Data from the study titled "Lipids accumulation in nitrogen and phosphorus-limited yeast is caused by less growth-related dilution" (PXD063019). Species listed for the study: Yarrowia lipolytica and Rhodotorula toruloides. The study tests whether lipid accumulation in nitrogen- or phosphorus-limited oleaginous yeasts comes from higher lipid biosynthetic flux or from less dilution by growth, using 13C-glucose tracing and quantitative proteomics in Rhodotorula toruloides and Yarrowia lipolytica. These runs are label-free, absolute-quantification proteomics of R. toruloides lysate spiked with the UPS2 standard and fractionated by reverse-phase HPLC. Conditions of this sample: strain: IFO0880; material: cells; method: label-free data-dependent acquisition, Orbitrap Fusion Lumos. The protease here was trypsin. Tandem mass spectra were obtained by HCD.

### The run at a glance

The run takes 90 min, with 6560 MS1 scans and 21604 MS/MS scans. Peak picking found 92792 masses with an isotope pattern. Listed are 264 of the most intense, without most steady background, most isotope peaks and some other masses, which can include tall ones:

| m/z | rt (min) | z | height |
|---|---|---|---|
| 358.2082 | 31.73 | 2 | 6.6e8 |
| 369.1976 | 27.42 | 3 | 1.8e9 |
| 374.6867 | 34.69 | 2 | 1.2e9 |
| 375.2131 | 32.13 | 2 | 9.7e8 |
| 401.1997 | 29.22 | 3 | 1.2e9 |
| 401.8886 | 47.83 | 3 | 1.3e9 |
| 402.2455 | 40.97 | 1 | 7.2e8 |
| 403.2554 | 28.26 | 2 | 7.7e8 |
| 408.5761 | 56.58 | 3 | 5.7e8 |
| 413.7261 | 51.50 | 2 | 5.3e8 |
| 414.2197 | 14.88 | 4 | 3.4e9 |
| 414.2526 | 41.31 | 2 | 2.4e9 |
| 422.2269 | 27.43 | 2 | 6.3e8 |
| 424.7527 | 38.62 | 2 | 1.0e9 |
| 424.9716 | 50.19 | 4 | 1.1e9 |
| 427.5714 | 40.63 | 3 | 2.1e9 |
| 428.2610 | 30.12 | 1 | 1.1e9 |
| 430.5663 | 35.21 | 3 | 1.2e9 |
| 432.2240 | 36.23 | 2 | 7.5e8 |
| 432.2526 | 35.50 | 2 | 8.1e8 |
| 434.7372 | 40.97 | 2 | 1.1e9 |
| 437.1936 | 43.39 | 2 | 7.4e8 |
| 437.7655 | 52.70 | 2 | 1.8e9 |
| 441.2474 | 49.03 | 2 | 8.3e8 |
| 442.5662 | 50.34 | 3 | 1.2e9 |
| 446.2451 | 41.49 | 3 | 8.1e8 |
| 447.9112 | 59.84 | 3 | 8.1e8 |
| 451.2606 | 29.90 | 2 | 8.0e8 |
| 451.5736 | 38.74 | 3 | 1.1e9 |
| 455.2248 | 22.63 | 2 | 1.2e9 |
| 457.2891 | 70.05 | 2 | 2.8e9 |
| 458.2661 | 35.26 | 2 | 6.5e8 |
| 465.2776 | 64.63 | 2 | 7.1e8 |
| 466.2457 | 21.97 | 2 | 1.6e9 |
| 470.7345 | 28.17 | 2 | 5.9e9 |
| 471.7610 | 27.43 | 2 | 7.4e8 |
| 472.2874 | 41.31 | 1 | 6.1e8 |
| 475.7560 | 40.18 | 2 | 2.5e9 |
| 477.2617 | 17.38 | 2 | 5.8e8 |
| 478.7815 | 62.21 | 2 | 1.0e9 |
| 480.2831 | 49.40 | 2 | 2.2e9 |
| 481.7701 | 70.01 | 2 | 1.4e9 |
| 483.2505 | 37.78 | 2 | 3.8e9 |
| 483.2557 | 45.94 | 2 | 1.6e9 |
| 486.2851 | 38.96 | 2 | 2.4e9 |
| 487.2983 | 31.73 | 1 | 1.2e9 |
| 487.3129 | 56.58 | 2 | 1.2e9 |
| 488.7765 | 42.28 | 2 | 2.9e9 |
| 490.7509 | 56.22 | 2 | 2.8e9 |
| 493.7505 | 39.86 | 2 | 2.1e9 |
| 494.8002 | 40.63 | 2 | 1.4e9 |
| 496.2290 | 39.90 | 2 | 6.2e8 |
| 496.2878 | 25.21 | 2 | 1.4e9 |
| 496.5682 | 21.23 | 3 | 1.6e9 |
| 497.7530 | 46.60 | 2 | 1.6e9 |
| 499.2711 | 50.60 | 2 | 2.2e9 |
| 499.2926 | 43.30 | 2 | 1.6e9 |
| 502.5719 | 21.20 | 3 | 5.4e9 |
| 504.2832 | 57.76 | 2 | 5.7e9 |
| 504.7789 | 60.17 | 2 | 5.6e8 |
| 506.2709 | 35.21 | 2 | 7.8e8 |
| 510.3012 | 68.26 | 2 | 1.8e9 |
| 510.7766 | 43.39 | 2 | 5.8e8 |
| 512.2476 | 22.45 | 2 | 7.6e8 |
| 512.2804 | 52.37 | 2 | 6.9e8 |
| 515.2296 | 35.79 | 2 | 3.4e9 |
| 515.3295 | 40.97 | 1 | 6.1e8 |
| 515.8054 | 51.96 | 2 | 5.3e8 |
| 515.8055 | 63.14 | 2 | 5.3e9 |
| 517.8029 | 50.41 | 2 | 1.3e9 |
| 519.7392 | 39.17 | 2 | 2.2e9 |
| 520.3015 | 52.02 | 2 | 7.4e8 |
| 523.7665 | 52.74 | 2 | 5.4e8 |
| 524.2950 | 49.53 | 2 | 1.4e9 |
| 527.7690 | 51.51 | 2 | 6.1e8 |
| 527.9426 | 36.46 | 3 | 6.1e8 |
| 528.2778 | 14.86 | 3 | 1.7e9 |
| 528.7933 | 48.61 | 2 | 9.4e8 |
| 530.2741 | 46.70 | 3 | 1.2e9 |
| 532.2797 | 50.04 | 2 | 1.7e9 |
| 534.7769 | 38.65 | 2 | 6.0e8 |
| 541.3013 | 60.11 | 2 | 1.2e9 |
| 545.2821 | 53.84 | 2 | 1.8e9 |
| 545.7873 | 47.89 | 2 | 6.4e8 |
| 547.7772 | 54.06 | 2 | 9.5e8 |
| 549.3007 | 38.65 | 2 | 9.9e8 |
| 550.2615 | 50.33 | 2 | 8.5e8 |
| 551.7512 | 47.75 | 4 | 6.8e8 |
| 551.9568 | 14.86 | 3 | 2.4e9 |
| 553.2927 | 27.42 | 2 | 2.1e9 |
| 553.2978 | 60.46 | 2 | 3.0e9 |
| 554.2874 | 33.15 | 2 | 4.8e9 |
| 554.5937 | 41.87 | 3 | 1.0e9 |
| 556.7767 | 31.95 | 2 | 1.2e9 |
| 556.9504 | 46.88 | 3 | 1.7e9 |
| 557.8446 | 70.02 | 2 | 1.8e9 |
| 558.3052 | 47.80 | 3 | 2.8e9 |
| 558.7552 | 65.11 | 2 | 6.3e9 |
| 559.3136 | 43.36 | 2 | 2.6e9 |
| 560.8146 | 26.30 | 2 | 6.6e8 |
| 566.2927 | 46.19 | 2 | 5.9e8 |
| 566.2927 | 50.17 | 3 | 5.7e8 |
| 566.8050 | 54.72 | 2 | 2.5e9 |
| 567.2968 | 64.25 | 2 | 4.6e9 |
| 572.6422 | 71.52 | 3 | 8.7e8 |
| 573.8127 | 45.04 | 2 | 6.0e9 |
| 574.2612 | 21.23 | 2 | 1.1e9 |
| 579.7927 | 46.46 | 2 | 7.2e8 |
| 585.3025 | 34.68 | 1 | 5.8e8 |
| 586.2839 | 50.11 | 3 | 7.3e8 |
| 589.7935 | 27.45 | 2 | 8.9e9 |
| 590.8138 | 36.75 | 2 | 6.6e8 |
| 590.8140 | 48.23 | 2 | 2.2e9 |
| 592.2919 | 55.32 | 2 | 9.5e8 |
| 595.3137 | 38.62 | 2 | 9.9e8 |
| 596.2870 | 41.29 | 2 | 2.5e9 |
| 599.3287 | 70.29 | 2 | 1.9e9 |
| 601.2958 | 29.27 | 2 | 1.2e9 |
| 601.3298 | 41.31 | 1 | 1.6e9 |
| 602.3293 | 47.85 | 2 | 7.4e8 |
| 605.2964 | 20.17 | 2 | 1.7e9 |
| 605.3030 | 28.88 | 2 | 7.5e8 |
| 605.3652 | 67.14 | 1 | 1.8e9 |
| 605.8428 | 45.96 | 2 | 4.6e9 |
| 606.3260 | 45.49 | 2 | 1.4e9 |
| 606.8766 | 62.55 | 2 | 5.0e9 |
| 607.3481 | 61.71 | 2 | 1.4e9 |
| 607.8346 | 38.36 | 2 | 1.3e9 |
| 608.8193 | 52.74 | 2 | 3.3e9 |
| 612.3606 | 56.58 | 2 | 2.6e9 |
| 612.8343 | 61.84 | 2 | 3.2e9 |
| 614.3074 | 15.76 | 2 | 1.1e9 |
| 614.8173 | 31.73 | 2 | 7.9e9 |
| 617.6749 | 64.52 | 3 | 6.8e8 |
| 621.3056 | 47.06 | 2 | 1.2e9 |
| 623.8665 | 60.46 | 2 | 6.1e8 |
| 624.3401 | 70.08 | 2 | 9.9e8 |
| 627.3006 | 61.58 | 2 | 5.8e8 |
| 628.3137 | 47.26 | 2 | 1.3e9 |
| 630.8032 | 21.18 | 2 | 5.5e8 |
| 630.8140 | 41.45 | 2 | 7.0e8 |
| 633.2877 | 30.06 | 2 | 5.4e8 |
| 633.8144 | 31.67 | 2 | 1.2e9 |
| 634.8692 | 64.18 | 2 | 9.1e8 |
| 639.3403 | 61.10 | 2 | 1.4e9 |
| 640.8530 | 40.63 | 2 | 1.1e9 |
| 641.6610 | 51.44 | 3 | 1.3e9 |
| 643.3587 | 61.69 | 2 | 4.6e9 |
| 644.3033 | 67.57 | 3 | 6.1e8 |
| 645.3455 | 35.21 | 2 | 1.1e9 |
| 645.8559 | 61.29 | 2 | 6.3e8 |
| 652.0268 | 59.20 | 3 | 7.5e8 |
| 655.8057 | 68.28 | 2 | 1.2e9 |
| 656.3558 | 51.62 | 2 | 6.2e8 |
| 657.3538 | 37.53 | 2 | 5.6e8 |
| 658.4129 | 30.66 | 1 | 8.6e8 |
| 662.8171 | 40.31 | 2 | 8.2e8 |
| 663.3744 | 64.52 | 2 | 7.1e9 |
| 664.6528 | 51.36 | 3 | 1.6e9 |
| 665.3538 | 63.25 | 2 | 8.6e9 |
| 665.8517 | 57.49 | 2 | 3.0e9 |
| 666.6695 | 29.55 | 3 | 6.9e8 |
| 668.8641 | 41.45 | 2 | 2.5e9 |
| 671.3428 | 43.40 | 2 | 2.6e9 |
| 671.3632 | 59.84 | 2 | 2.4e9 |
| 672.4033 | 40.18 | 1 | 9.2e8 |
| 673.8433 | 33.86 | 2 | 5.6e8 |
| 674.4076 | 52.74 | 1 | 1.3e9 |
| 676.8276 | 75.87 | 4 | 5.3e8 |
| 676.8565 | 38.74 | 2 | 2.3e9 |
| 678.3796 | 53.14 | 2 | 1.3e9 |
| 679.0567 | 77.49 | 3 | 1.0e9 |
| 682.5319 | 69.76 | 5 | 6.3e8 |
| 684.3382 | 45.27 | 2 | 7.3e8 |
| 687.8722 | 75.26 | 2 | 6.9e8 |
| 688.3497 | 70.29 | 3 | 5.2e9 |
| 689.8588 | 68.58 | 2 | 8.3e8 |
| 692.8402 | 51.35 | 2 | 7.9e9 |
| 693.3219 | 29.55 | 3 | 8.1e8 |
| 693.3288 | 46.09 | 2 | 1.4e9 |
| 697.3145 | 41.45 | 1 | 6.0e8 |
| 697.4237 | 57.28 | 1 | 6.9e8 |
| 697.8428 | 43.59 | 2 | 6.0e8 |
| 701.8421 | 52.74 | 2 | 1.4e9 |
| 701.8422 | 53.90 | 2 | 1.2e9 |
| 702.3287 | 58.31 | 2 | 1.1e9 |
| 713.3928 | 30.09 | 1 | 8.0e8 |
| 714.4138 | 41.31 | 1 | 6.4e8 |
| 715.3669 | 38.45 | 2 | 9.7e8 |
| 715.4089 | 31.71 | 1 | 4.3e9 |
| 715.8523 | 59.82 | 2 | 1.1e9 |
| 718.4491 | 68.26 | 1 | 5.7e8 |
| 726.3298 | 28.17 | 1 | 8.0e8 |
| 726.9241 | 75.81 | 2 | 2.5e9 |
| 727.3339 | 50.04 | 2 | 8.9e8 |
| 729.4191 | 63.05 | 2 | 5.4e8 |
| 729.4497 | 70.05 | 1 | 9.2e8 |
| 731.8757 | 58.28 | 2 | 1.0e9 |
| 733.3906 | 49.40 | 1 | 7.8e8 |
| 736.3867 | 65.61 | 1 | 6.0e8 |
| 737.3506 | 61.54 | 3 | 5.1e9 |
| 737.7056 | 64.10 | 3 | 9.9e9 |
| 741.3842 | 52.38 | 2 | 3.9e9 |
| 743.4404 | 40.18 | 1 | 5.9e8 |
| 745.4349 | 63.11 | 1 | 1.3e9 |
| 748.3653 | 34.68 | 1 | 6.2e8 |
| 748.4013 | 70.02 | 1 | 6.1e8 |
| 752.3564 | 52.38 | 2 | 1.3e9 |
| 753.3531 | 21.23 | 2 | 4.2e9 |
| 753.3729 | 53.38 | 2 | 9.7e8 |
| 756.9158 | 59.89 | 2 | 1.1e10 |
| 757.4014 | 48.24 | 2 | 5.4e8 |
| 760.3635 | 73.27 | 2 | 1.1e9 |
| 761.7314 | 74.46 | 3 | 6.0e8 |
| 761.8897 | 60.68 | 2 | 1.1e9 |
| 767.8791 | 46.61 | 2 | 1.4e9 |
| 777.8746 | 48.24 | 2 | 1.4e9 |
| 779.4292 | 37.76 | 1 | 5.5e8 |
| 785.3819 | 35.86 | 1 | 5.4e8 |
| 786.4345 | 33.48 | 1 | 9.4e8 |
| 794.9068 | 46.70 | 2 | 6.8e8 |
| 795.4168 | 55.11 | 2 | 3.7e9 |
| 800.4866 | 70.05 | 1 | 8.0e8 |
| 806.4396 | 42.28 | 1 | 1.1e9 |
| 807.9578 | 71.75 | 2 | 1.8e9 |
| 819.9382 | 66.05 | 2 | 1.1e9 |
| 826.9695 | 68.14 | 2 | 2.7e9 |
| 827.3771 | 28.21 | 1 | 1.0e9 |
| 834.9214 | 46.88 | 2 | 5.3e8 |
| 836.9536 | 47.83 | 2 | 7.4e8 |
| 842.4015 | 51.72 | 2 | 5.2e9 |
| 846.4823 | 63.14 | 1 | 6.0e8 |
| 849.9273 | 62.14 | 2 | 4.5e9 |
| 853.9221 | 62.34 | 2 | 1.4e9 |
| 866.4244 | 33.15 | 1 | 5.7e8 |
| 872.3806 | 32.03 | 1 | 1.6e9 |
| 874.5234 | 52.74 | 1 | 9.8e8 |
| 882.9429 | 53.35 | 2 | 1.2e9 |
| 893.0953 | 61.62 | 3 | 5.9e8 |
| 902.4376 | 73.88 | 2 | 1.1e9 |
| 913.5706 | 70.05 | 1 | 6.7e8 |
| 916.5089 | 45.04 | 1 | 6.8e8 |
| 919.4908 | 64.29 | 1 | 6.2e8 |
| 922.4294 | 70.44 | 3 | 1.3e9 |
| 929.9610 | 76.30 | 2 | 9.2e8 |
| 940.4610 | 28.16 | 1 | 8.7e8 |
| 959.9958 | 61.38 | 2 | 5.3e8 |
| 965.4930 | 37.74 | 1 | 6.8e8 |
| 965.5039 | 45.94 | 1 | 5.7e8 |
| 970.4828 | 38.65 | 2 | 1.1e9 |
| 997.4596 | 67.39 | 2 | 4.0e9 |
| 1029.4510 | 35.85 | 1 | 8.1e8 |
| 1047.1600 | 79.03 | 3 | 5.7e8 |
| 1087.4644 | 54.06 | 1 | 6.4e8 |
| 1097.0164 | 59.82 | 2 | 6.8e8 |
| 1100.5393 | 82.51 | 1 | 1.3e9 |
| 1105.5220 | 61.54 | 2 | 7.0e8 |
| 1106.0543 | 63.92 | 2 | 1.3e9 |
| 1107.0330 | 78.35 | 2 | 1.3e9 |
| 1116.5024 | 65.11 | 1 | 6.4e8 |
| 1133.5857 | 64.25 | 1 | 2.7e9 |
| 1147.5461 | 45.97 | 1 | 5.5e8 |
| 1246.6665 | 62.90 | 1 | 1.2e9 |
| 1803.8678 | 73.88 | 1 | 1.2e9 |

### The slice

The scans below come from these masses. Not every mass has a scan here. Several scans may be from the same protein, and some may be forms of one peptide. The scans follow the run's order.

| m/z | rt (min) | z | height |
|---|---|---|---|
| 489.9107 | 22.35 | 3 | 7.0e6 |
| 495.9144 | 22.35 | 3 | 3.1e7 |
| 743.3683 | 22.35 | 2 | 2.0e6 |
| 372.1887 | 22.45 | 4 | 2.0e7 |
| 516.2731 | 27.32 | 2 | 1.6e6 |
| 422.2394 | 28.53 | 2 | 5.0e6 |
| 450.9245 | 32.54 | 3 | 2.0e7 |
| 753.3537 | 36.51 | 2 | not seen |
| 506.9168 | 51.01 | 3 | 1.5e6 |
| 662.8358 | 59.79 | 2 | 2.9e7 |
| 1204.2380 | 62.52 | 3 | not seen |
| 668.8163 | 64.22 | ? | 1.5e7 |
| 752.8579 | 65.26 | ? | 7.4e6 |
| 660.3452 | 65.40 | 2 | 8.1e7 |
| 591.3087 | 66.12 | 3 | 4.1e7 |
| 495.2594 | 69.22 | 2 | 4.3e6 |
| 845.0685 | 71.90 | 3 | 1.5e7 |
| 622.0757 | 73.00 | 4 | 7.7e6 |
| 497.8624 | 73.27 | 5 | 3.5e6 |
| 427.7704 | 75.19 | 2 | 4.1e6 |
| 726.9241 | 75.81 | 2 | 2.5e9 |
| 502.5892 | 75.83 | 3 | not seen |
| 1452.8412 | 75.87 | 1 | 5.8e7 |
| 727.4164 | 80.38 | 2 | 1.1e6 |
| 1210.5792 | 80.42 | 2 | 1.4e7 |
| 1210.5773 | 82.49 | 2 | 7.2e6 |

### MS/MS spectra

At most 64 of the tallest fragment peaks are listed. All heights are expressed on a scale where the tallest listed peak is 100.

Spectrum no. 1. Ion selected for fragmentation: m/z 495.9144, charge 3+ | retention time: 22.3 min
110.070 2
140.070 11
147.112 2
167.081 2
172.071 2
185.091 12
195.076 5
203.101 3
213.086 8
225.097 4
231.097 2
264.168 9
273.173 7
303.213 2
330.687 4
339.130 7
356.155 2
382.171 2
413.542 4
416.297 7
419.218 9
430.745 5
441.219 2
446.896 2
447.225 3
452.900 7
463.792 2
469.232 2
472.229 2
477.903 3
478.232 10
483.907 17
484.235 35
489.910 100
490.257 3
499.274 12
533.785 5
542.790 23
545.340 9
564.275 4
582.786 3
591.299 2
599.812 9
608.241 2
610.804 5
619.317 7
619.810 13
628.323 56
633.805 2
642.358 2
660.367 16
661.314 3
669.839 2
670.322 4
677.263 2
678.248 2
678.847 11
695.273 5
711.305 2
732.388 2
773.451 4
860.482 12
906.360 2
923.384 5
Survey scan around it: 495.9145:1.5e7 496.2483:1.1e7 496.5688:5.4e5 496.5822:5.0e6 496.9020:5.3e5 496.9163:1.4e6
Fragment ions: {"y1 +K": 147.112, "y2 +R": 303.213, "y3 +L": 416.297, "y4 +E": 545.340, "y4++": 273.173, "y5 +D": 660.367, "y5++": 330.687, "y6 +L": 773.451, "y7 +S": 860.482, "y7++": 430.745, "y8++ +H": 499.274, "y9++ +S": 542.790, "y10++ +N": 599.812, "y11++ +G": 628.323, "y11+++": 419.218, "y12++ +T": 678.847, "y12+++": 452.900, "b2 +ET": 231.097, "y4-H2O++": 264.168, "y5-H2O": 642.358, "y9-H2O++": 533.785, "y10-NH3++": 591.299, "y11-H2O++": 619.317, "y11-NH3++": 619.810, "y12-H2O++": 669.839, "b2-H2O": 213.086, "b6-H2O": 608.241, "b7-H2O": 695.273, "b9-H2O": 923.384, "b12-H2O++": 661.314, "a2": 203.101, "p-H2O+++": 489.910, "int(GN)": 172.071, "int(SH)": 225.097, "Imm-H": 110.070}
Rank 1: ETGNSHSLDELRK, 99%

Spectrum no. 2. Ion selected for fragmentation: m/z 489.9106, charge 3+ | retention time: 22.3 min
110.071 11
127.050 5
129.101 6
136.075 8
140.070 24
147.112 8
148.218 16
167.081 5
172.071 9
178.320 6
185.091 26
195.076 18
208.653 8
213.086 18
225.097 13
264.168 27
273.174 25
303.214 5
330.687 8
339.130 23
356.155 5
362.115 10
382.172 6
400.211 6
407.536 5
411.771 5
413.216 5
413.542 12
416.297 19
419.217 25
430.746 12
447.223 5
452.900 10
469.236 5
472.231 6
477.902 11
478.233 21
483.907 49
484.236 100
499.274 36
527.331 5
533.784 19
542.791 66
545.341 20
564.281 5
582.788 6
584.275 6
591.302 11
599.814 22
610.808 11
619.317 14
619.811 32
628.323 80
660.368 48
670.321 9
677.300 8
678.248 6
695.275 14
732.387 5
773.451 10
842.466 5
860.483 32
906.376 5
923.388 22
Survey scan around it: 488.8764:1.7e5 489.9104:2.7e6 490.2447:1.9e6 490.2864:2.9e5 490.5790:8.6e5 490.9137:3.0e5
Against scan 1, this peptide measures about 18.01 Da lighter. The peaks in common include that scan's y7, y7++, y8++, y9++, y10++, y11++, y11+++ and y12+++. Shifted by that mass: scan 1's b2 to 213.086.
Fragment ions: {"y1 +K": 147.112, "y2 +R": 303.214, "y3 +L": 416.297, "y3++": 208.653, "y4 +E": 545.341, "y4++": 273.174, "y5 +D": 660.368, "y5++": 330.687, "y6 +L": 773.451, "y7 +S": 860.483, "y7++": 430.746, "y8++ +H": 499.274, "y9++ +S": 542.791, "y10++ +N": 599.814, "y10+++": 400.211, "y11++ +G": 628.323, "y11+++": 419.217, "y12+++ +T": 452.900, "b2 +[-18.0106]-ET": 213.086, "b7": 695.275, "b9 +LD": 923.388, "y1-H2O": 129.101, "y4-H2O": 527.331, "y4-H2O++": 264.168, "y7-H2O": 842.466, "y9-H2O++": 533.784, "y10-NH3++": 591.302, "y11-H2O++": 619.317, "y11-NH3++": 619.811, "b2-H2O": 195.076, "b7-NH3": 678.248, "a2": 185.091, "p-H2O+++": 483.907, "p-NH3+++": 484.236, "int(GN)": 172.071, "int(SH)": 225.097, "Imm-H": 110.071}
Rank 1: [-18.0106]-ETGNSHSLDELRK, 70%

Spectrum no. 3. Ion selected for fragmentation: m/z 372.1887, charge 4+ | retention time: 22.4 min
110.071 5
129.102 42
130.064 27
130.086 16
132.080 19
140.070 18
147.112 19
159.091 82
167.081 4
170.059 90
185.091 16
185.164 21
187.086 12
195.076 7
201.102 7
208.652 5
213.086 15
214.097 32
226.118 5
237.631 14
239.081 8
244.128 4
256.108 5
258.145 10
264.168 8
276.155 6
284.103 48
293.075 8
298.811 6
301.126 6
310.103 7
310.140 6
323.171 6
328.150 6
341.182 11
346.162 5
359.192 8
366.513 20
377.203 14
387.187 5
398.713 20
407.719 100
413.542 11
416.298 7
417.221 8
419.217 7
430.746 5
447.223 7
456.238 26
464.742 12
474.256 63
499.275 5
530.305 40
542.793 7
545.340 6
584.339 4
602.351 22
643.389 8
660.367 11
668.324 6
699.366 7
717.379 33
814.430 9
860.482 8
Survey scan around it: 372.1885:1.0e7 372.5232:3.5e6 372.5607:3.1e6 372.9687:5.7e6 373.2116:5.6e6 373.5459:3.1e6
The same neutral mass as scan 1, in a different charge state and at about the same time. The peaks in common include that scan's y3, y4, y5, y7, y7++, y8++, y9++ and y11+++.
Fragment ions: {"y1 +K": 147.112, "y3 +LR": 416.298, "y3++": 208.652, "y4 +E": 545.340, "y5 +D": 660.367, "y7 +SL": 860.482, "y7++": 430.746, "y8++ +H": 499.275, "y9++ +S": 542.793, "y11+++ +GN": 419.217, "y1-H2O": 129.102, "y1-NH3": 130.086, "y4-H2O++": 264.168, "b2-H2O": 213.086, "Imm-H": 110.071}
Rank 1: ETGNSHSLDELRK, 90%

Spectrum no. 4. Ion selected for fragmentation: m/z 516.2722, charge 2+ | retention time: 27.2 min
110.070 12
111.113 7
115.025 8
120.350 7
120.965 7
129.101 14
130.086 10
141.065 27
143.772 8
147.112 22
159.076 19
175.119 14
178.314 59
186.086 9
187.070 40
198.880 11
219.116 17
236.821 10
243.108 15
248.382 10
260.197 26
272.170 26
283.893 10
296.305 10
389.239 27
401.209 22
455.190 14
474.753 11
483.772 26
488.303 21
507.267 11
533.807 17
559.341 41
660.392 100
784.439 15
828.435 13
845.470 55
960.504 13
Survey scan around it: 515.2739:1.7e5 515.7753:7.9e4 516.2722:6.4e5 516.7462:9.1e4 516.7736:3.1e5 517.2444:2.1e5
Fragment ions: {"y1 +K": 147.112, "y2 +I": 260.197, "y3 +E": 389.239, "y4 +V": 488.303, "y5 +A": 559.341, "y6 +T": 660.392, "y8 +GQ": 845.470, "y9 +D": 960.504, "b2 +AD": 187.070, "y1-H2O": 129.101, "y1-NH3": 130.086, "y8-NH3": 828.435, "b5-H2O": 455.190, "a2": 159.076, "p-H2O++": 507.267, "int(GQ)": 186.086}
Rank 1: ADGQTAVEIK, 99%

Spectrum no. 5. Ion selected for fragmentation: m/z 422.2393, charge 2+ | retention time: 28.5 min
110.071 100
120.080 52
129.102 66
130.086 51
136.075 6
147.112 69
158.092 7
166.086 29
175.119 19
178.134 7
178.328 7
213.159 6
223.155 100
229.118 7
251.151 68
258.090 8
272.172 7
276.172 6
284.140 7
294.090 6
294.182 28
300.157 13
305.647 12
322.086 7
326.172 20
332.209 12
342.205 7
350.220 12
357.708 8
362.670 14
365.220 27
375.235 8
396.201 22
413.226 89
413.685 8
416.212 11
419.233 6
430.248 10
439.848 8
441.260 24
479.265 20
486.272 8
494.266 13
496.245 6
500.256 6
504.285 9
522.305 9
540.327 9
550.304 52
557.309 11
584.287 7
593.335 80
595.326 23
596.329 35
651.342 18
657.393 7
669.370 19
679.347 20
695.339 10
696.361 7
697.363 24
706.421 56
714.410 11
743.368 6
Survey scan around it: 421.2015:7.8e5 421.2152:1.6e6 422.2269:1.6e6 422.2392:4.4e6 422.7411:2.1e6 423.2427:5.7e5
Fragment ions: {"y1 +K": 147.112, "y2 +F": 294.182, "y3 +A": 365.220, "y4 +E": 494.266, "y5 +V": 593.335, "y6 +I": 706.421, "b2 +HI": 251.151, "b3 +V": 350.220, "b4 +E": 479.265, "b5 +A": 550.304, "b6 +F": 697.363, "y1-H2O": 129.102, "y1-NH3": 130.086, "y2-H2O": 276.172, "b3-H2O": 332.209, "b6-H2O": 679.347, "a2": 223.155, "a5": 522.305, "int(IV)": 213.159, "int(VE)": 229.118, "int(VEA)": 300.157, "int(IVE)": 342.205, "Imm-H": 110.071, "Imm-F": 120.080}
Rank 1: HIVEAFK, 99%

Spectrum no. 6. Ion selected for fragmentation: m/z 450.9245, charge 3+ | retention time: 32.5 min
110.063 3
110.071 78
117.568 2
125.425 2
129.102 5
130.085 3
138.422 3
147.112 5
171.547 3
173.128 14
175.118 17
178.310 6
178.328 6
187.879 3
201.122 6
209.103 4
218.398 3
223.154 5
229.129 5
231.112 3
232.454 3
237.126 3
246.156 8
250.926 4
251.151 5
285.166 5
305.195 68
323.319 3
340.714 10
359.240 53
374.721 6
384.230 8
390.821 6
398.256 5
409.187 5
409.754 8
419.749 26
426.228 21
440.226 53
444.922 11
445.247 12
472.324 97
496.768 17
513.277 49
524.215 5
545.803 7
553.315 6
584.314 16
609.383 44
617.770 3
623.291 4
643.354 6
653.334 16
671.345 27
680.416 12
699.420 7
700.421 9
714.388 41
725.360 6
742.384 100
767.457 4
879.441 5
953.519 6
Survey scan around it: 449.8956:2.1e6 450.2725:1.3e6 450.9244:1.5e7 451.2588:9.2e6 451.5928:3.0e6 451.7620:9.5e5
Fragment ions: {"y1 +R": 175.118, "y2 +A": 246.156, "y3 +L": 359.240, "y4 +L": 472.324, "y5 +H": 609.383, "y5++": 305.195, "y6 +A": 680.416, "y6++": 340.714, "y7 +S": 767.457, "y7++": 384.230, "y8++ +A": 419.749, "y9 +D": 953.519, "b2 +RQ": 285.166, "b3 +I": 398.256, "b4 +D": 513.277, "b5 +A": 584.314, "b6 +S": 671.345, "b7 +A": 742.384, "b8 +H": 879.441, "b8++": 440.226, "b9++ +L": 496.768, "b10++ +L": 553.315, "y2-NH3": 229.129, "b6-H2O": 653.334, "b7-NH3": 725.360, "a6": 643.354, "a7": 714.388, "p-H2O+++": 444.922, "p-NH3+++": 445.247, "int(AH)": 209.103, "int(HL-CO)": 223.154, "int(HL)": 251.151, "Imm-H": 110.071}
Rank 1: RQIDASAHLLAR, 99%

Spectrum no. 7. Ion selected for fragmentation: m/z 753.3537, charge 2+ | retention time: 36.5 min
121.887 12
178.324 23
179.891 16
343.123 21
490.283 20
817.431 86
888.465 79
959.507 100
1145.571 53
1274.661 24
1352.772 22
Fragment ions: {"y4": 490.283, "y8": 817.431, "y9 +A": 888.465, "y10 +A": 959.507, "y12 +GE": 1145.571, "b4-H2O": 343.123}
Rank 1: SGSEGEAAGNGVMLAR, 90%

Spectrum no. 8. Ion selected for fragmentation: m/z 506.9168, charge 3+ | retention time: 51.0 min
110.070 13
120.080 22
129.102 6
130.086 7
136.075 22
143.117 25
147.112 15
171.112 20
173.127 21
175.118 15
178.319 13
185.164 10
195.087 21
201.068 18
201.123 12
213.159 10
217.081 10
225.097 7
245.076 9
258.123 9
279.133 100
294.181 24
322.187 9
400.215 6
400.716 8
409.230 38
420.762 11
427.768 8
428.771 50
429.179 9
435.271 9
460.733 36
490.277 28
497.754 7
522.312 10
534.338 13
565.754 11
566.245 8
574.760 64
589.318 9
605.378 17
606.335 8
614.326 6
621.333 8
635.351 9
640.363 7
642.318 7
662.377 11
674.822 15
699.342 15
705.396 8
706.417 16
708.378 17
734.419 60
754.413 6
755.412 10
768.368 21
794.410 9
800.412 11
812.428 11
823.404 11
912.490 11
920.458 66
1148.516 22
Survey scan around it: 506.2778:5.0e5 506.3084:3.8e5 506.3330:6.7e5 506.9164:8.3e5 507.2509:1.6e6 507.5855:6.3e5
Fragment ions: {"y1 +R": 175.118, "y3 +PH": 409.230, "y4 +L": 522.312, "y6 +GE": 708.378, "y7 +D": 823.404, "y8 +P": 920.458, "y8++": 460.733, "y9 +C[+125.0477]": 1148.516, "y9++": 574.760, "y11++ +SI": 674.822, "b2 +VA": 171.112, "y9-H2O++": 565.754, "y9-NH3++": 566.245, "a2": 143.117, "int(SIC[+125.0477])": 429.179, "Imm-H": 110.070}
Rank 1: VASIC[+125.0477]PDGELPHR, 50%; or VASLC[+125.0477]PDGELPHR, 50%

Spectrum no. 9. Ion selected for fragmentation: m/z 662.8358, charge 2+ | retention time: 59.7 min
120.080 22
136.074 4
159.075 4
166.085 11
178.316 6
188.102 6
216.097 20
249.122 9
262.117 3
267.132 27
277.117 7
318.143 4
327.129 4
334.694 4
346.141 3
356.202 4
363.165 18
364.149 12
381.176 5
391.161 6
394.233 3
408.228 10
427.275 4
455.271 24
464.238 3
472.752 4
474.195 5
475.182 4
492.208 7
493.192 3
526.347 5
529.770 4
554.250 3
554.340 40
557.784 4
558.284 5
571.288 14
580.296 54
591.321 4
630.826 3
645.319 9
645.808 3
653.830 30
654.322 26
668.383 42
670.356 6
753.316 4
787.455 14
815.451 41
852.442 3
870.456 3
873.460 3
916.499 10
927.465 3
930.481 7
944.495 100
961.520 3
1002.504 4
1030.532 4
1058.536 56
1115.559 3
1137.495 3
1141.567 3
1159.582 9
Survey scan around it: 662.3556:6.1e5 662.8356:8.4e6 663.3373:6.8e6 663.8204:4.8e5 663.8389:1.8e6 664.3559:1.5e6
Fragment ions: {"y1 +F": 166.085, "y2 +T": 267.132, "y3 +N": 381.176, "b3 +RQA": 356.202, "b4 +V": 455.271, "b5 +V": 554.340, "b6 +N": 668.383, "b6++": 334.694, "b7 +F": 815.451, "b7++": 408.228, "b8 +E": 944.495, "b8++": 472.752, "b9 +N": 1058.536, "b9++": 529.770, "b10 +T": 1159.582, "b10++": 580.296, "y2-H2O": 249.122, "y3-H2O": 363.165, "y3-NH3": 364.149, "y4-H2O": 492.208, "y4-NH3": 493.192, "y6-H2O": 753.316, "b8-NH3": 927.465, "b8-NH3++": 464.238, "b10-H2O": 1141.567, "b10-H2O++": 571.288, "a4": 427.275, "a5": 526.347, "a7": 787.455, "a8": 916.499, "p-H2O++": 653.830, "p-NH3++": 654.322, "int(NT-CO)": 188.102, "int(NT)": 216.097, "int(NF)": 262.117, "int(FE)": 277.117, "int(NFE)": 391.161, "Imm-F": 120.080}
Rank 1: RQAVVNFENTF, 99%

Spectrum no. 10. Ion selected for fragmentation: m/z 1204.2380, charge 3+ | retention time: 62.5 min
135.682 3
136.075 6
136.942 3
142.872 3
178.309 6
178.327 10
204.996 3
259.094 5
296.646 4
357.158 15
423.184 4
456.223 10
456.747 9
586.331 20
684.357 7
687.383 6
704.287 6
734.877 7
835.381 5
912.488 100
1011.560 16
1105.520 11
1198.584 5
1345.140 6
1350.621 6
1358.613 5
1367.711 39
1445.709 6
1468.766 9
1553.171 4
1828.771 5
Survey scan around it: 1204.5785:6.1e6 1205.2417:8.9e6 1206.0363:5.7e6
Fragment ions: {"y5": 586.331, "y6 +T": 687.383, "y8 +PQ": 912.488, "y8++": 456.747, "y9 +V": 1011.560, "y12 +PMQ": 1367.711, "y12++": 684.357, "y13 +T": 1468.766, "y13++": 734.877, "y26++": 1345.140, "b2 +EE": 259.094, "b7": 835.381, "b12": 1358.613, "b6-H2O": 704.287, "p-NH3+++": 1198.584, "int(PMQ)": 357.158, "Imm-Y": 136.075}
Rank 1: EEYQTALSN[+0.9840]HLAETGGPSGAQTPMQVPQTPSLNR, 85%

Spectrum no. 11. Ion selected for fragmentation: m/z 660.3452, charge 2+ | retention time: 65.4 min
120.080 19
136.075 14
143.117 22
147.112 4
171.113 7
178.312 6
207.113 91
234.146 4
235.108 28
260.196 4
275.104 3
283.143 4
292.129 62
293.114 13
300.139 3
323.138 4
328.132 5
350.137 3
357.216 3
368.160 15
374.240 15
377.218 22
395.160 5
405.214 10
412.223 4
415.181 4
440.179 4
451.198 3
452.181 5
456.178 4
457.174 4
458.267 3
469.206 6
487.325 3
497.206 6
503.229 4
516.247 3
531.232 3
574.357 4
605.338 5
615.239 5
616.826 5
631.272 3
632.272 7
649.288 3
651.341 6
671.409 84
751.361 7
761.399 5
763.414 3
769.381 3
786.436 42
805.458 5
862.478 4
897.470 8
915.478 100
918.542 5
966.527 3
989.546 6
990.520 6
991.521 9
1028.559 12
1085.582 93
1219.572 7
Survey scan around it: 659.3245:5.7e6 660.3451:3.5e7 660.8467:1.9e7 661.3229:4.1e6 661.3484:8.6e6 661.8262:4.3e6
Fragment ions: {"y1 +K": 147.112, "y2 +L": 260.196, "y3 +N": 374.240, "y4 +I": 487.325, "y5 +S": 574.357, "y6 +P": 671.409, "y7 +D": 786.436, "y8 +E": 915.478, "y9 +I": 1028.559, "y10 +G": 1085.582, "y11++ +F": 616.826, "b2 +SF": 235.108, "b3 +G": 292.129, "b4 +I": 405.214, "b6 +ED": 649.288, "y3-NH3": 357.216, "y8-H2O": 897.470, "b5-H2O": 516.247, "b6-H2O": 631.272, "a2": 207.113, "a4": 377.218, "p-H2O++": 651.341, "int(GI-CO)": 143.117, "int(GI)": 171.113, "int(GIED)": 415.181, "Imm-F": 120.080}
Rank 1: SFGIEDPSINLK, 99%

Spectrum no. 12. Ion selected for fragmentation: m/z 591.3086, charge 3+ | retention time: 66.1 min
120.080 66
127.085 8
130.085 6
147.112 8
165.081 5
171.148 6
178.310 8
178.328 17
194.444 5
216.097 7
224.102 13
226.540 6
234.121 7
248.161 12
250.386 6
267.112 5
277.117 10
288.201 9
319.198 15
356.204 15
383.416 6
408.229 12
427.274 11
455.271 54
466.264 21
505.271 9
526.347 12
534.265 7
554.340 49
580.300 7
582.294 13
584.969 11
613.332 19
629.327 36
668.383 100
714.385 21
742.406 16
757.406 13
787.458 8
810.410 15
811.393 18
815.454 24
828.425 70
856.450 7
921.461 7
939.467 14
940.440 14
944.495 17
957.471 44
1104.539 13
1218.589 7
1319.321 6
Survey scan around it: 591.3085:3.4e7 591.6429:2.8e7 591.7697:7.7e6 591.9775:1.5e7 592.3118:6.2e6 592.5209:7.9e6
Against scan 9, this peptide measures about 447.25 Da heavier. Shared peaks include scan 9's b3, b4, b5, b6, b7, b7++, b8 and b10++. Moved by the same mass: that scan's y1 to 613.332 (y5 here), y2 to 714.385 (y6 here), y3 to 828.425 (y7 here).
Fragment ions: {"y1 +K": 147.112, "y2 +T": 248.161, "y3 +A": 319.198, "y4 +F": 466.264, "y5 +F": 613.332, "y6 +T": 714.385, "y7 +N": 828.425, "y8 +E": 957.471, "y9 +F": 1104.539, "y10 +N": 1218.589, "b3 +RQA": 356.204, "b4 +V": 455.271, "b5 +V": 554.340, "b6 +N": 668.383, "b7 +F": 815.454, "b7++": 408.229, "b8 +E": 944.495, "b10++ +NT": 580.300, "y1-NH3": 130.085, "y7-H2O": 810.410, "y7-NH3": 811.393, "y8-H2O": 939.467, "y8-NH3": 940.440, "a5": 526.347, "a7": 787.458, "int(NT)": 216.097, "int(FE)": 277.117, "Imm-F": 120.080}
Rank 1: RQAVVNFENTFFATK, 99%

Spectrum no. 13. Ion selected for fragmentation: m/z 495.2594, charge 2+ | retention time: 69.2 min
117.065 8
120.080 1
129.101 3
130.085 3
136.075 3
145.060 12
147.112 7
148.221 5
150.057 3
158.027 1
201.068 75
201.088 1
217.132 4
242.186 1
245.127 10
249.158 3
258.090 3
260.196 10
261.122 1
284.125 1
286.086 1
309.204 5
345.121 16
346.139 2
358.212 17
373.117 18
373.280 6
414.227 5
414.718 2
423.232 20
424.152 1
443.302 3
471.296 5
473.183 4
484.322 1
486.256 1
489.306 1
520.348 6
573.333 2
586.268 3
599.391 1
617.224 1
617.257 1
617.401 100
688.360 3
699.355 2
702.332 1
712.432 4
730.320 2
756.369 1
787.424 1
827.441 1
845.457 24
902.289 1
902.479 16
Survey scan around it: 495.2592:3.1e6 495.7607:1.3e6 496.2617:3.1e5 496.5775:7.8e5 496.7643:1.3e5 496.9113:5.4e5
Fragment ions: {"y1 +K": 147.112, "y2 +L": 260.196, "y3 +I": 373.280, "y4 +F": 520.348, "y5 +P": 617.401, "y5++": 309.204, "y6 +C[+125.0477]": 845.457, "y6++": 423.232, "y7 +G": 902.479, "b2 +SG": 145.060, "b3 +C[+125.0477]": 373.117, "b6 +PFI": 730.320, "y1-H2O": 129.101, "y1-NH3": 130.085, "y2-H2O": 242.186, "y6-NH3++": 414.718, "a2": 117.065, "a3": 345.121, "p-H2O++": 486.256, "int(PF-CO)": 217.132, "int(PF)": 245.127, "int(GC[+125.0477]-CO)": 258.090, "int(GC[+125.0477])": 286.086, "int(PFI)": 358.212, "int(PFIL)": 471.296, "int(C[+125.0477]PF)": 473.183, "int(C[+125.0477]PFI)": 586.268, "Imm-F": 120.080}
Rank 1: SGC[+125.0477]PFILK, 99%

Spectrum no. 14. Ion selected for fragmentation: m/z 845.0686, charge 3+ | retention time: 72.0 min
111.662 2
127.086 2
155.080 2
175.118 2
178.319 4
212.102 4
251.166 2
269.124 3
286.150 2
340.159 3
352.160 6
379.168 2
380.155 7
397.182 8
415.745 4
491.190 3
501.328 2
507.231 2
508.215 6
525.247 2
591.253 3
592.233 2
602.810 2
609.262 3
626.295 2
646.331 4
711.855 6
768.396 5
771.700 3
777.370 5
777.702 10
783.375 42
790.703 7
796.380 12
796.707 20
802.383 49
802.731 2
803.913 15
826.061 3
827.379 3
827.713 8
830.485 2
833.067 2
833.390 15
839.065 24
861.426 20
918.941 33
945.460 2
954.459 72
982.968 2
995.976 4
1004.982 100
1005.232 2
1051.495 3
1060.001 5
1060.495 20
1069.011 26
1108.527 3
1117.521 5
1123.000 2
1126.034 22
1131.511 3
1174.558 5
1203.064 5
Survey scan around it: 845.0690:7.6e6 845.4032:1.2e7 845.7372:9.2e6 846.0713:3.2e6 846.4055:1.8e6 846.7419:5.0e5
Fragment ions: {"y1 +R": 175.118, "y4 +GLR": 501.328, "y4++": 251.166, "y7 +VTE": 830.485, "y7++": 415.745, "y11++": 602.810, "y12++ +S": 646.331, "y13++ +M": 711.855, "y14++ +L": 768.396, "y15++ +A": 803.913, "y16++ +D": 861.426, "y17++ +D": 918.941, "y18++ +A": 954.459, "y19++ +T": 1004.982, "y20++ +Q": 1069.011, "y21++ +N": 1126.034, "y22++ +P": 1174.558, "y22+++": 783.375, "y23++ +G": 1203.064, "y23+++": 802.383, "y24+++ +A": 826.061, "b5": 397.182, "b6 +Q": 525.247, "b7 +T": 626.295, "y18-H2O++": 945.460, "y19-H2O++": 995.976, "y20-H2O++": 1060.001, "y20-NH3++": 1060.495, "y21-NH3++": 1117.521, "b5-H2O": 379.168, "b5-NH3": 380.155, "b6-H2O": 507.231, "b6-NH3": 508.215, "b7-NH3": 609.262, "p-H2O+++": 839.065, "int(GP-CO)": 127.086, "int(GP)": 155.080, "int(PN)": 212.102, "int(GPN)": 269.124, "int(PNQ)": 340.159}
Rank 1: GAGPNQTADDALMSATSDVTEGLRR, 99%

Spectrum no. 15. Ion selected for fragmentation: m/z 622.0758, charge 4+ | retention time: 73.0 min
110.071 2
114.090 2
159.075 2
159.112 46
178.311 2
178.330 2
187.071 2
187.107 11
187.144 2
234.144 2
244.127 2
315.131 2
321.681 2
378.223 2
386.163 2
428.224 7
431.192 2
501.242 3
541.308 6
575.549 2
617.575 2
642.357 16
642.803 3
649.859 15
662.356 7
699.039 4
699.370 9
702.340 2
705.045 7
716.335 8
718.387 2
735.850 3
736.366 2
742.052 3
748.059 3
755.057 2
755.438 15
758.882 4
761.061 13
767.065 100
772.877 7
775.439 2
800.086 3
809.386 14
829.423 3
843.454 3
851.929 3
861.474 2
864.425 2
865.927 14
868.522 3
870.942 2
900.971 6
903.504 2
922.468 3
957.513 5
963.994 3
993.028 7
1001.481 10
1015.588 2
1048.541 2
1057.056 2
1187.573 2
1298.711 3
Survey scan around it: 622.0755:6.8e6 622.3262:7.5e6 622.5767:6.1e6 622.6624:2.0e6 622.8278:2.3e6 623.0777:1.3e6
Fragment ions: {"y2 +SK": 234.144, "y4 +GH": 428.224, "y5 +I": 541.308, "y6 +T": 642.357, "y6++": 321.681, "y7 +L": 755.438, "y7++": 378.223, "y8 +I": 868.522, "y9 +F": 1015.588, "y12 +PGE": 1298.711, "y12++": 649.859, "y13++ +H": 718.387, "y15++ +HI": 843.454, "y16++ +D": 900.971, "y17++ +L": 957.513, "y18++ +A": 993.028, "y18+++": 662.356, "y19++ +Q": 1057.056, "y19+++": 705.045, "y20+++ +E": 748.059, "y21+++ +G": 767.065, "y21++++": 575.549, "y22+++ +V": 800.086, "b2 +SV": 187.107, "b3 +G": 244.127, "b11": 1187.573, "b14++ +PGE": 735.850, "b15++ +F": 809.386, "b16++ +I": 865.927, "b17++ +L": 922.468, "y19-NH3++": 1048.541, "b18-H2O++": 963.994, "a2": 159.112, "p-H2O++++": 617.575, "int(GE-CO)": 159.075, "int(GE)": 187.071, "int(GEQ)": 315.131, "int(GEQA)": 386.163, "int(PGEF)": 431.192, "Imm-H": 110.071}
Rank 1: SVGEQALDHIHPGEFILTIGHSK, 50%; or SVGEQALDHIHPGEFILTLGHSK, 50%

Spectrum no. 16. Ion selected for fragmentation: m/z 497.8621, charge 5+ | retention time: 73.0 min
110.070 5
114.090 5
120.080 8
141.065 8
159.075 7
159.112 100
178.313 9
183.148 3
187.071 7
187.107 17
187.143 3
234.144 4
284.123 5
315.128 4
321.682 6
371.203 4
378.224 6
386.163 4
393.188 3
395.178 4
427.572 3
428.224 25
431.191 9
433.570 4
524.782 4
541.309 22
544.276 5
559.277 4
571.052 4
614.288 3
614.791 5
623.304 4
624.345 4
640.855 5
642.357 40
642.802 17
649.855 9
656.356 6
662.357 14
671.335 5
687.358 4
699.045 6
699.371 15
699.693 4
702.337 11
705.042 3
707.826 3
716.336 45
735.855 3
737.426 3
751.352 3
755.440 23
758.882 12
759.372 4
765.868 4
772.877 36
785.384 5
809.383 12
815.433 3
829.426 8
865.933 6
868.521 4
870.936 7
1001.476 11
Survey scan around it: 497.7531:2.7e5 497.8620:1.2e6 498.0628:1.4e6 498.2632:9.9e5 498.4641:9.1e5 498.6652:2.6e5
Fragment ions: {"y2 +SK": 234.144, "y3 +H": 371.203, "y4 +G": 428.224, "y5 +I": 541.309, "y6 +T": 642.357, "y6++": 321.682, "y7 +L": 755.440, "y7++": 378.224, "y8 +I": 868.521, "y12++": 649.855, "y12+++": 433.570, "y18+++": 662.357, "y19+++ +Q": 705.042, "b2 +SV": 187.107, "b13++": 671.335, "b14++ +E": 735.855, "b15++ +F": 809.383, "b16++ +I": 865.933, "y6-H2O": 624.345, "y7-H2O": 737.426, "y12-H2O++": 640.855, "a2": 159.112, "int(GE-CO)": 159.075, "int(GE)": 187.071, "int(PGE)": 284.123, "int(GEQ)": 315.128, "int(GEQA)": 386.163, "int(PGEF)": 431.191, "int(PGEFI)": 544.276, "Imm-H": 110.070, "Imm-F": 120.080}
Rank 1: SVGEQALDHIHPGEFILTIGHSK, 50%; or SVGEQALDHIHPGEFILTLGHSK, 50%

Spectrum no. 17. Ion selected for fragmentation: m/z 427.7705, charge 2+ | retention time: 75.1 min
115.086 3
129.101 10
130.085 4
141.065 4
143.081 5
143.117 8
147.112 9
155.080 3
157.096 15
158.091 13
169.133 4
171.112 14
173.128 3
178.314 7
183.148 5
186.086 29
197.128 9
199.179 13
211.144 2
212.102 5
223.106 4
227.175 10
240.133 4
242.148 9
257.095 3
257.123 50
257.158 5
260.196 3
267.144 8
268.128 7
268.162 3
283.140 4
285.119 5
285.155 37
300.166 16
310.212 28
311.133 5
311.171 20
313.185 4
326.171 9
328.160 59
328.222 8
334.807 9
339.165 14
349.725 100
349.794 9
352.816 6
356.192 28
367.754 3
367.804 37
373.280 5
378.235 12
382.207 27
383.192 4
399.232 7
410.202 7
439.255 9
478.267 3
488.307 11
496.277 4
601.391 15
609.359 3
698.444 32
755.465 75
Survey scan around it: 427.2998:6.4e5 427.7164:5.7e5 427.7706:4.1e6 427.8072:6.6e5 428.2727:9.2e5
Fragment ions: {"y1 +K": 147.112, "y2 +L": 260.196, "y3 +L": 373.280, "y4 +D": 488.307, "y5 +L": 601.391, "y6 +P": 698.444, "y6++": 349.725, "y7 +G": 755.465, "y7++": 378.235, "b2 +VG": 157.096, "y1-NH3": 130.085, "a2": 129.101, "int(PLD)": 326.171, "int(GPLD)": 383.192, "int(PLDL)": 439.255}
Rank 1: VGPLDLLK, 98%

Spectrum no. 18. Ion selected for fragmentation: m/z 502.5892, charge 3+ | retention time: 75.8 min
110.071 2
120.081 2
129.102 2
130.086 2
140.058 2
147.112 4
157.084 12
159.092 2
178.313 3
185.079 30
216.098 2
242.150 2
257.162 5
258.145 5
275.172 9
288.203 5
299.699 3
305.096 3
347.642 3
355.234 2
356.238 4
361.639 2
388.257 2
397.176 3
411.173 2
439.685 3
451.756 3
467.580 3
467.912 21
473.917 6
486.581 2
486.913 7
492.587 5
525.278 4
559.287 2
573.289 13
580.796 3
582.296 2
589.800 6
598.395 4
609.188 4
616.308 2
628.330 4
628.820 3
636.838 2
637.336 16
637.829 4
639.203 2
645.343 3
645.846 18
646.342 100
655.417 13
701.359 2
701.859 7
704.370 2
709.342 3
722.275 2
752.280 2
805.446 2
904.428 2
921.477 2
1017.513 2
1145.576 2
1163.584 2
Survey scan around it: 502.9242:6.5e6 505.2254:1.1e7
Fragment ions: {"y1 +K": 147.112, "y2 +Q": 275.172, "y3 +I": 388.257, "y5 +PL": 598.395, "y5++": 299.699, "y6 +G": 655.417, "b2 +SQ": 216.098, "b5 +LE[+52.9115]Q": 639.203, "b6 +L": 752.280, "y1-H2O": 129.102, "y1-NH3": 130.086, "y2-H2O": 257.162, "y2-NH3": 258.145, "y11-H2O++": 636.838, "y12-NH3++": 701.359}
Rank 1: SQLEQLVGPLIQK + an iron(III) ion in place of three protons (+52.911 Da) (site open), 90%

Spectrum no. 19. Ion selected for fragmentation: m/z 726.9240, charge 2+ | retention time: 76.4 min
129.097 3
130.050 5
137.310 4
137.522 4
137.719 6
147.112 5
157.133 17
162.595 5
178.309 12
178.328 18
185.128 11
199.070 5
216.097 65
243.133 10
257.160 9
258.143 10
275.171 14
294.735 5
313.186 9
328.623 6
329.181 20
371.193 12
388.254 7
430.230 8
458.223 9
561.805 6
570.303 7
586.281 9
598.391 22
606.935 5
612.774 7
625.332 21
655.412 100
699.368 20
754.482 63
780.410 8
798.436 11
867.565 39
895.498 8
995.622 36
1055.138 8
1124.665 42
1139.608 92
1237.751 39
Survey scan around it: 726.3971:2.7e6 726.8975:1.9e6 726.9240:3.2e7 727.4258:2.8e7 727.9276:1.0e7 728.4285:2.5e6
Relative to scan 18, the neutral mass is about 52.91 Da lighter. Shared peaks include scan 18's b2, y1, y2, y3, y5 and y6. Moved by the same mass: scan 18's b5 to 586.281, b6 to 699.368.
Fragment ions: {"y1 +K": 147.112, "y2 +Q": 275.171, "y3 +I": 388.254, "y5 +PL": 598.391, "y6 +G": 655.412, "y7 +V": 754.482, "y8 +L": 867.565, "y9 +Q": 995.622, "y10 +E": 1124.665, "y11 +L": 1237.751, "b2 +SQ": 216.097, "b3 +L": 329.181, "b4 +E": 458.223, "b5 +Q": 586.281, "b6 +L": 699.368, "b7 +V": 798.436, "y2-H2O": 257.160, "y2-NH3": 258.143, "b2-NH3": 199.070, "a4": 430.230, "int(LE)": 243.133, "int(QLE)": 371.193}
Rank 1: SQLEQLVGPLIQK, 99%

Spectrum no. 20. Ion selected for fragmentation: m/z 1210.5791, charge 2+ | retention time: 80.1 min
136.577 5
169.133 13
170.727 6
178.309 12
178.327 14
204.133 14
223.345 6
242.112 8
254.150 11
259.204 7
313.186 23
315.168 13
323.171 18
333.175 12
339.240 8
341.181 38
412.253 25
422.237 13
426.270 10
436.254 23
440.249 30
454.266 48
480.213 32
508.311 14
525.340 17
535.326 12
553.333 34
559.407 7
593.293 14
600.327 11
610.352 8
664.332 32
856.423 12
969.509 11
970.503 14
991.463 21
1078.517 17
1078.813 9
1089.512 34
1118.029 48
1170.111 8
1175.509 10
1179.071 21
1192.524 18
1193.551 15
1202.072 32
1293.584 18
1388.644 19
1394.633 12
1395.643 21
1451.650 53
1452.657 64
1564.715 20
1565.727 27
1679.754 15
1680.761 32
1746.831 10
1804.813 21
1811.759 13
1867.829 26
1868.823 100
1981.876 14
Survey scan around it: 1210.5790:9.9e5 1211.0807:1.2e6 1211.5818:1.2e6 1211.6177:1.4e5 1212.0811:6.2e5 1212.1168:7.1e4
Fragment ions: {"y2 +GK": 204.133, "y3 +E": 333.175, "y4 +M[+15.9949]": 480.213, "y5 +L": 593.293, "y6 +A": 664.332, "y8 +C[+125.0477]V": 991.463, "y10 +NS": 1192.524, "y11 +T": 1293.584, "y12 +T": 1394.633, "y13 +G": 1451.650, "y14 +L": 1564.715, "y15 +D": 1679.754, "y17 +GM": 1867.829, "b4": 341.181, "b5 +V": 440.249, "b6 +I": 553.333, "b7 +G": 610.352, "b9 +MD": 856.423, "b10 +L": 969.509, "y3-H2O": 315.168, "y10-NH3": 1175.509, "b4-H2O": 323.171, "b5-H2O": 422.237, "b6-H2O": 535.326, "a4": 313.186, "a5": 412.253, "a6": 525.340, "p-NH3++": 1202.072, "int(SGP)": 242.112, "int(GPV)": 254.150, "y13 isotope": 1452.657, "y14 isotope": 1565.727}
Rank 1: VSGPVIGMDLGTTNSC[+125.0477]VALM[+15.9949]EGK, 99%

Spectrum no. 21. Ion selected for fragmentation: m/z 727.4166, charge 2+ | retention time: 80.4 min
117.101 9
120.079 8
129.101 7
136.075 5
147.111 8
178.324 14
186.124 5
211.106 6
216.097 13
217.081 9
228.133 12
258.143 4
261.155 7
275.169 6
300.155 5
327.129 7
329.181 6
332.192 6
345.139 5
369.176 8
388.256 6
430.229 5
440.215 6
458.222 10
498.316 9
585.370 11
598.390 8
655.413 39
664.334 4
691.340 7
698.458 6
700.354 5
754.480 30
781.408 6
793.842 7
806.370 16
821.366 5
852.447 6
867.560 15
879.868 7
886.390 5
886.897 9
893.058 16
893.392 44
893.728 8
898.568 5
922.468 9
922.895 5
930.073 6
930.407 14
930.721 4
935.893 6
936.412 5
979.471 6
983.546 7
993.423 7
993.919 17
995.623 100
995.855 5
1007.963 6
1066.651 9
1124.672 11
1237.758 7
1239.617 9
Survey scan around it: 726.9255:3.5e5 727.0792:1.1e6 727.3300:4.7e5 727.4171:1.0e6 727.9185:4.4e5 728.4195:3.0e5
Compared with scan 19, the neutral mass is about 0.99 Da heavier. Recurring here: scan 19's y3, y5, y6, y7, y8, y9, y10 and y11. Moved by the same mass: scan 19's b2 to 217.081, b6 to 700.354.
Fragment ions: {"y1 +K": 147.111, "y2 +Q": 275.169, "y3 +I": 388.256, "y5 +PL": 598.390, "y6 +G": 655.413, "y7 +V": 754.480, "y8 +L": 867.560, "y9 +Q": 995.623, "y9++": 498.316, "y10 +E": 1124.672, "y11 +L": 1237.758, "b2 +SQ[+0.9840]": 217.081, "b6": 700.354, "y1-H2O": 129.101, "y2-NH3": 258.143, "b7-H2O": 781.408}
Rank 1: SQ[+0.9840]LEQLVGPLIQK, 55%; or SQLEQLVGPLIQK selected as M+1, 35%; or SQLEQ[+0.9840]LVGPLIQK, 5%

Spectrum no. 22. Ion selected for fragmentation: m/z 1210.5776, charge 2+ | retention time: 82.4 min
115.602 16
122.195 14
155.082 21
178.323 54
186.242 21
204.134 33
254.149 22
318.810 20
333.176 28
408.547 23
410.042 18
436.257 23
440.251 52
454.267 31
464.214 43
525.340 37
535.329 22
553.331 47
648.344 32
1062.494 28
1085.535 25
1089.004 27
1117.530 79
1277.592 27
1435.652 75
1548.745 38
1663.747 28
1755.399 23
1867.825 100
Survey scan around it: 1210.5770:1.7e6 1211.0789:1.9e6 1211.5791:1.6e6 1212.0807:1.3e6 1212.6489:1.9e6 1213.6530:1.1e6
Same precursor as scan 20, but 2 min later. A modification may sit on another residue here, which would move the fragments between the two sites. Recurring here: scan 20's b5, b6, y2, y3 and y17.
Fragment ions: {"y2 +GK": 204.134, "y3 +E": 333.176, "y4 +M": 464.214, "y6 +AL": 648.344, "y9 +SC[+125.0477]V": 1062.494, "y11 +TN": 1277.592, "y13 +GT": 1435.652, "y14 +L": 1548.745, "y15 +D": 1663.747, "y17 +GM[+15.9949]": 1867.825, "y20++ +PVI": 1089.004, "y21++ +G": 1117.530, "b5": 440.251, "b6 +I": 553.331, "y21-CH4SO++": 1085.535, "b6-H2O": 535.329, "a6": 525.340, "int(GP)": 155.082, "int(GPV)": 254.149}
Rank 1: VSGPVIGM[+15.9949]DLGTTNSC[+125.0477]VALMEGK, 99%

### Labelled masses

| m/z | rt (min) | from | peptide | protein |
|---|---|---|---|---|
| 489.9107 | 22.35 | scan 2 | [-18.0106]-ETGNSHSLDELRK (uncertain) | E3 ubiquitin protein ligase (A0A0K3CCP3), if the peptide is right |
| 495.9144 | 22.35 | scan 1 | ETGNSHSLDELRK | E3 ubiquitin protein ligase (A0A0K3CCP3) |
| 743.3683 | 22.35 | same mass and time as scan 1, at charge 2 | ETGNSHSLDELRK | E3 ubiquitin protein ligase (A0A0K3CCP3) |
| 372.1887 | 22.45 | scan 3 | ETGNSHSLDELRK | E3 ubiquitin protein ligase (A0A0K3CCP3) |
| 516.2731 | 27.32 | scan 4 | ADGQTAVEIK | Iron-sulfur cluster biogenesis chaperone, mitochondrial (A0A061B5K6) |
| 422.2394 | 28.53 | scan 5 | HIVEAFK | Iron-sulfur cluster biogenesis chaperone, mitochondrial (A0A061B5K6) |
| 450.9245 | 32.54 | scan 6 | RQIDASAHLLAR | Sec20-domain containing protein (A0A2T0A899) |
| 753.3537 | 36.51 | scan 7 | SGSEGEAAGNGVMLAR | BY PROTMAP: gi|472587048|gb|EMS24547.1| Ysc84 actin-binding domain protein [Rhodosporidium toruloides NP11] gi|647394767|emb|CDR36001.1| RHTO0S01e12002g1_1 [Rhodosporidium toruloides] (A0A0K3C8Z4) |
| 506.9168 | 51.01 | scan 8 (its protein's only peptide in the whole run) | VASIC[+125.0477]PDGELPHR (I or L uncertain) | Fungal specific transcription factor domain-domain containing protein (A0A2T0A7W7) (rests on one peptide) |
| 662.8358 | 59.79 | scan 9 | RQAVVNFENTF | Iron-sulfur cluster biogenesis chaperone, mitochondrial (A0A061B5K6) |
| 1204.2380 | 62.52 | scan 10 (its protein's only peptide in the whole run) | EEYQTALSN[+0.9840]HLAETGGPSGAQTPMQVPQTPSLNR | Translation initiation factor eIF2B subunit beta (A0A2T0AJ27) (rests on one peptide) |
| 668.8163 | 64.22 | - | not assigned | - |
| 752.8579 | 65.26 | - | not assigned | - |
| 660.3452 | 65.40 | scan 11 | SFGIEDPSINLK | BY PROTMAP: gi|472587048|gb|EMS24547.1| Ysc84 actin-binding domain protein [Rhodosporidium toruloides NP11] gi|647394767|emb|CDR36001.1| RHTO0S01e12002g1_1 [Rhodosporidium toruloides] (A0A0K3C8Z4) |
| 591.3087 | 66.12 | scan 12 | RQAVVNFENTFFATK | Iron-sulfur cluster biogenesis chaperone, mitochondrial (A0A061B5K6) |
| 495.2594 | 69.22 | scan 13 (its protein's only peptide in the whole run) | SGC[+125.0477]PFILK | Uncharacterized protein (A0A0K3CF08) (rests on one peptide) |
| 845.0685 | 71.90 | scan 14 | GAGPNQTADDALMSATSDVTEGLRR | Sec20-domain containing protein (A0A2T0A899) |
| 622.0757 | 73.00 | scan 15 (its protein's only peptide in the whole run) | SVGEQALDHIHPGEFILTIGHSK (I or L uncertain) | Translation initiation factor eIF2B subunit beta (A0A2T0AJ27) (rests on one peptide) |
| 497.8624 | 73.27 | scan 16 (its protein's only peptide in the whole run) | SVGEQALDHIHPGEFILTIGHSK (I or L uncertain) | Translation initiation factor eIF2B subunit beta (A0A2T0AJ27) (rests on one peptide) |
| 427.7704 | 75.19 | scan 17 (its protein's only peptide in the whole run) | VGPLDLLK | FGENESH: predicted gene_12.71 protein (A0A0K3CNK4) (rests on one peptide) |
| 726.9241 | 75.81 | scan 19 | SQLEQLVGPLIQK | Iron-sulfur cluster biogenesis chaperone, mitochondrial (A0A061B5K6) |
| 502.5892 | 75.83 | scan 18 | SQLEQLVGPLIQK + an iron(III) ion in place of three protons (+52.911 Da) (site open) | Iron-sulfur cluster biogenesis chaperone, mitochondrial (A0A061B5K6) |
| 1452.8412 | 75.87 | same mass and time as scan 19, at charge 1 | SQLEQLVGPLIQK | Iron-sulfur cluster biogenesis chaperone, mitochondrial (A0A061B5K6) |
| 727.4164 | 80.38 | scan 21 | SQ[+0.9840]LEQLVGPLIQK (modification uncertain) | Iron-sulfur cluster biogenesis chaperone, mitochondrial (A0A061B5K6) |
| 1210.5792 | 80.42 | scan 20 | VSGPVIGMDLGTTNSC[+125.0477]VALM[+15.9949]EGK | Iron-sulfur cluster biogenesis chaperone, mitochondrial (A0A061B5K6) |
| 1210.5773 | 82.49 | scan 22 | VSGPVIGM[+15.9949]DLGTTNSC[+125.0477]VALMEGK | Iron-sulfur cluster biogenesis chaperone, mitochondrial (A0A061B5K6) |

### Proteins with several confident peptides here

- Scans 4, 5, 9, 12, 18, 19, 20, 21 and 22: 6 peptides of Iron-sulfur cluster biogenesis chaperone, mitochondrial (RHTO0S_10e00210g, A0A061B5K6). These scans cover residues 31-53, 87-101, 265-271, 329-341 and 456-465 of its 660 residues.
- Scans 6 and 14: 2 peptides of Sec20-domain containing protein (AAT19DRAFT_14587, A0A2T0A899). These scans cover residues 122-133 and 158-182 of its 312 residues.
- Scans 7 and 11: 2 peptides of BY PROTMAP: gi|472587048|gb|EMS24547.1| Ysc84 actin-binding domain protein [Rhodosporidium toruloides NP11] gi|647394767|emb|CDR36001.1| RHTO0S01e12002g1_1 [Rhodosporidium toruloides] (FGENESH: predicted gene_2.368, A0A0K3C8Z4). These scans cover residues 133-148 and 400-411 of its 600 residues.
- Scans 10, 15 and 16: 2 peptides of Translation initiation factor eIF2B subunit beta (AAT19DRAFT_9064, A0A2T0AJ27). These scans cover residues 92-125 and 248-270 of its 453 residues.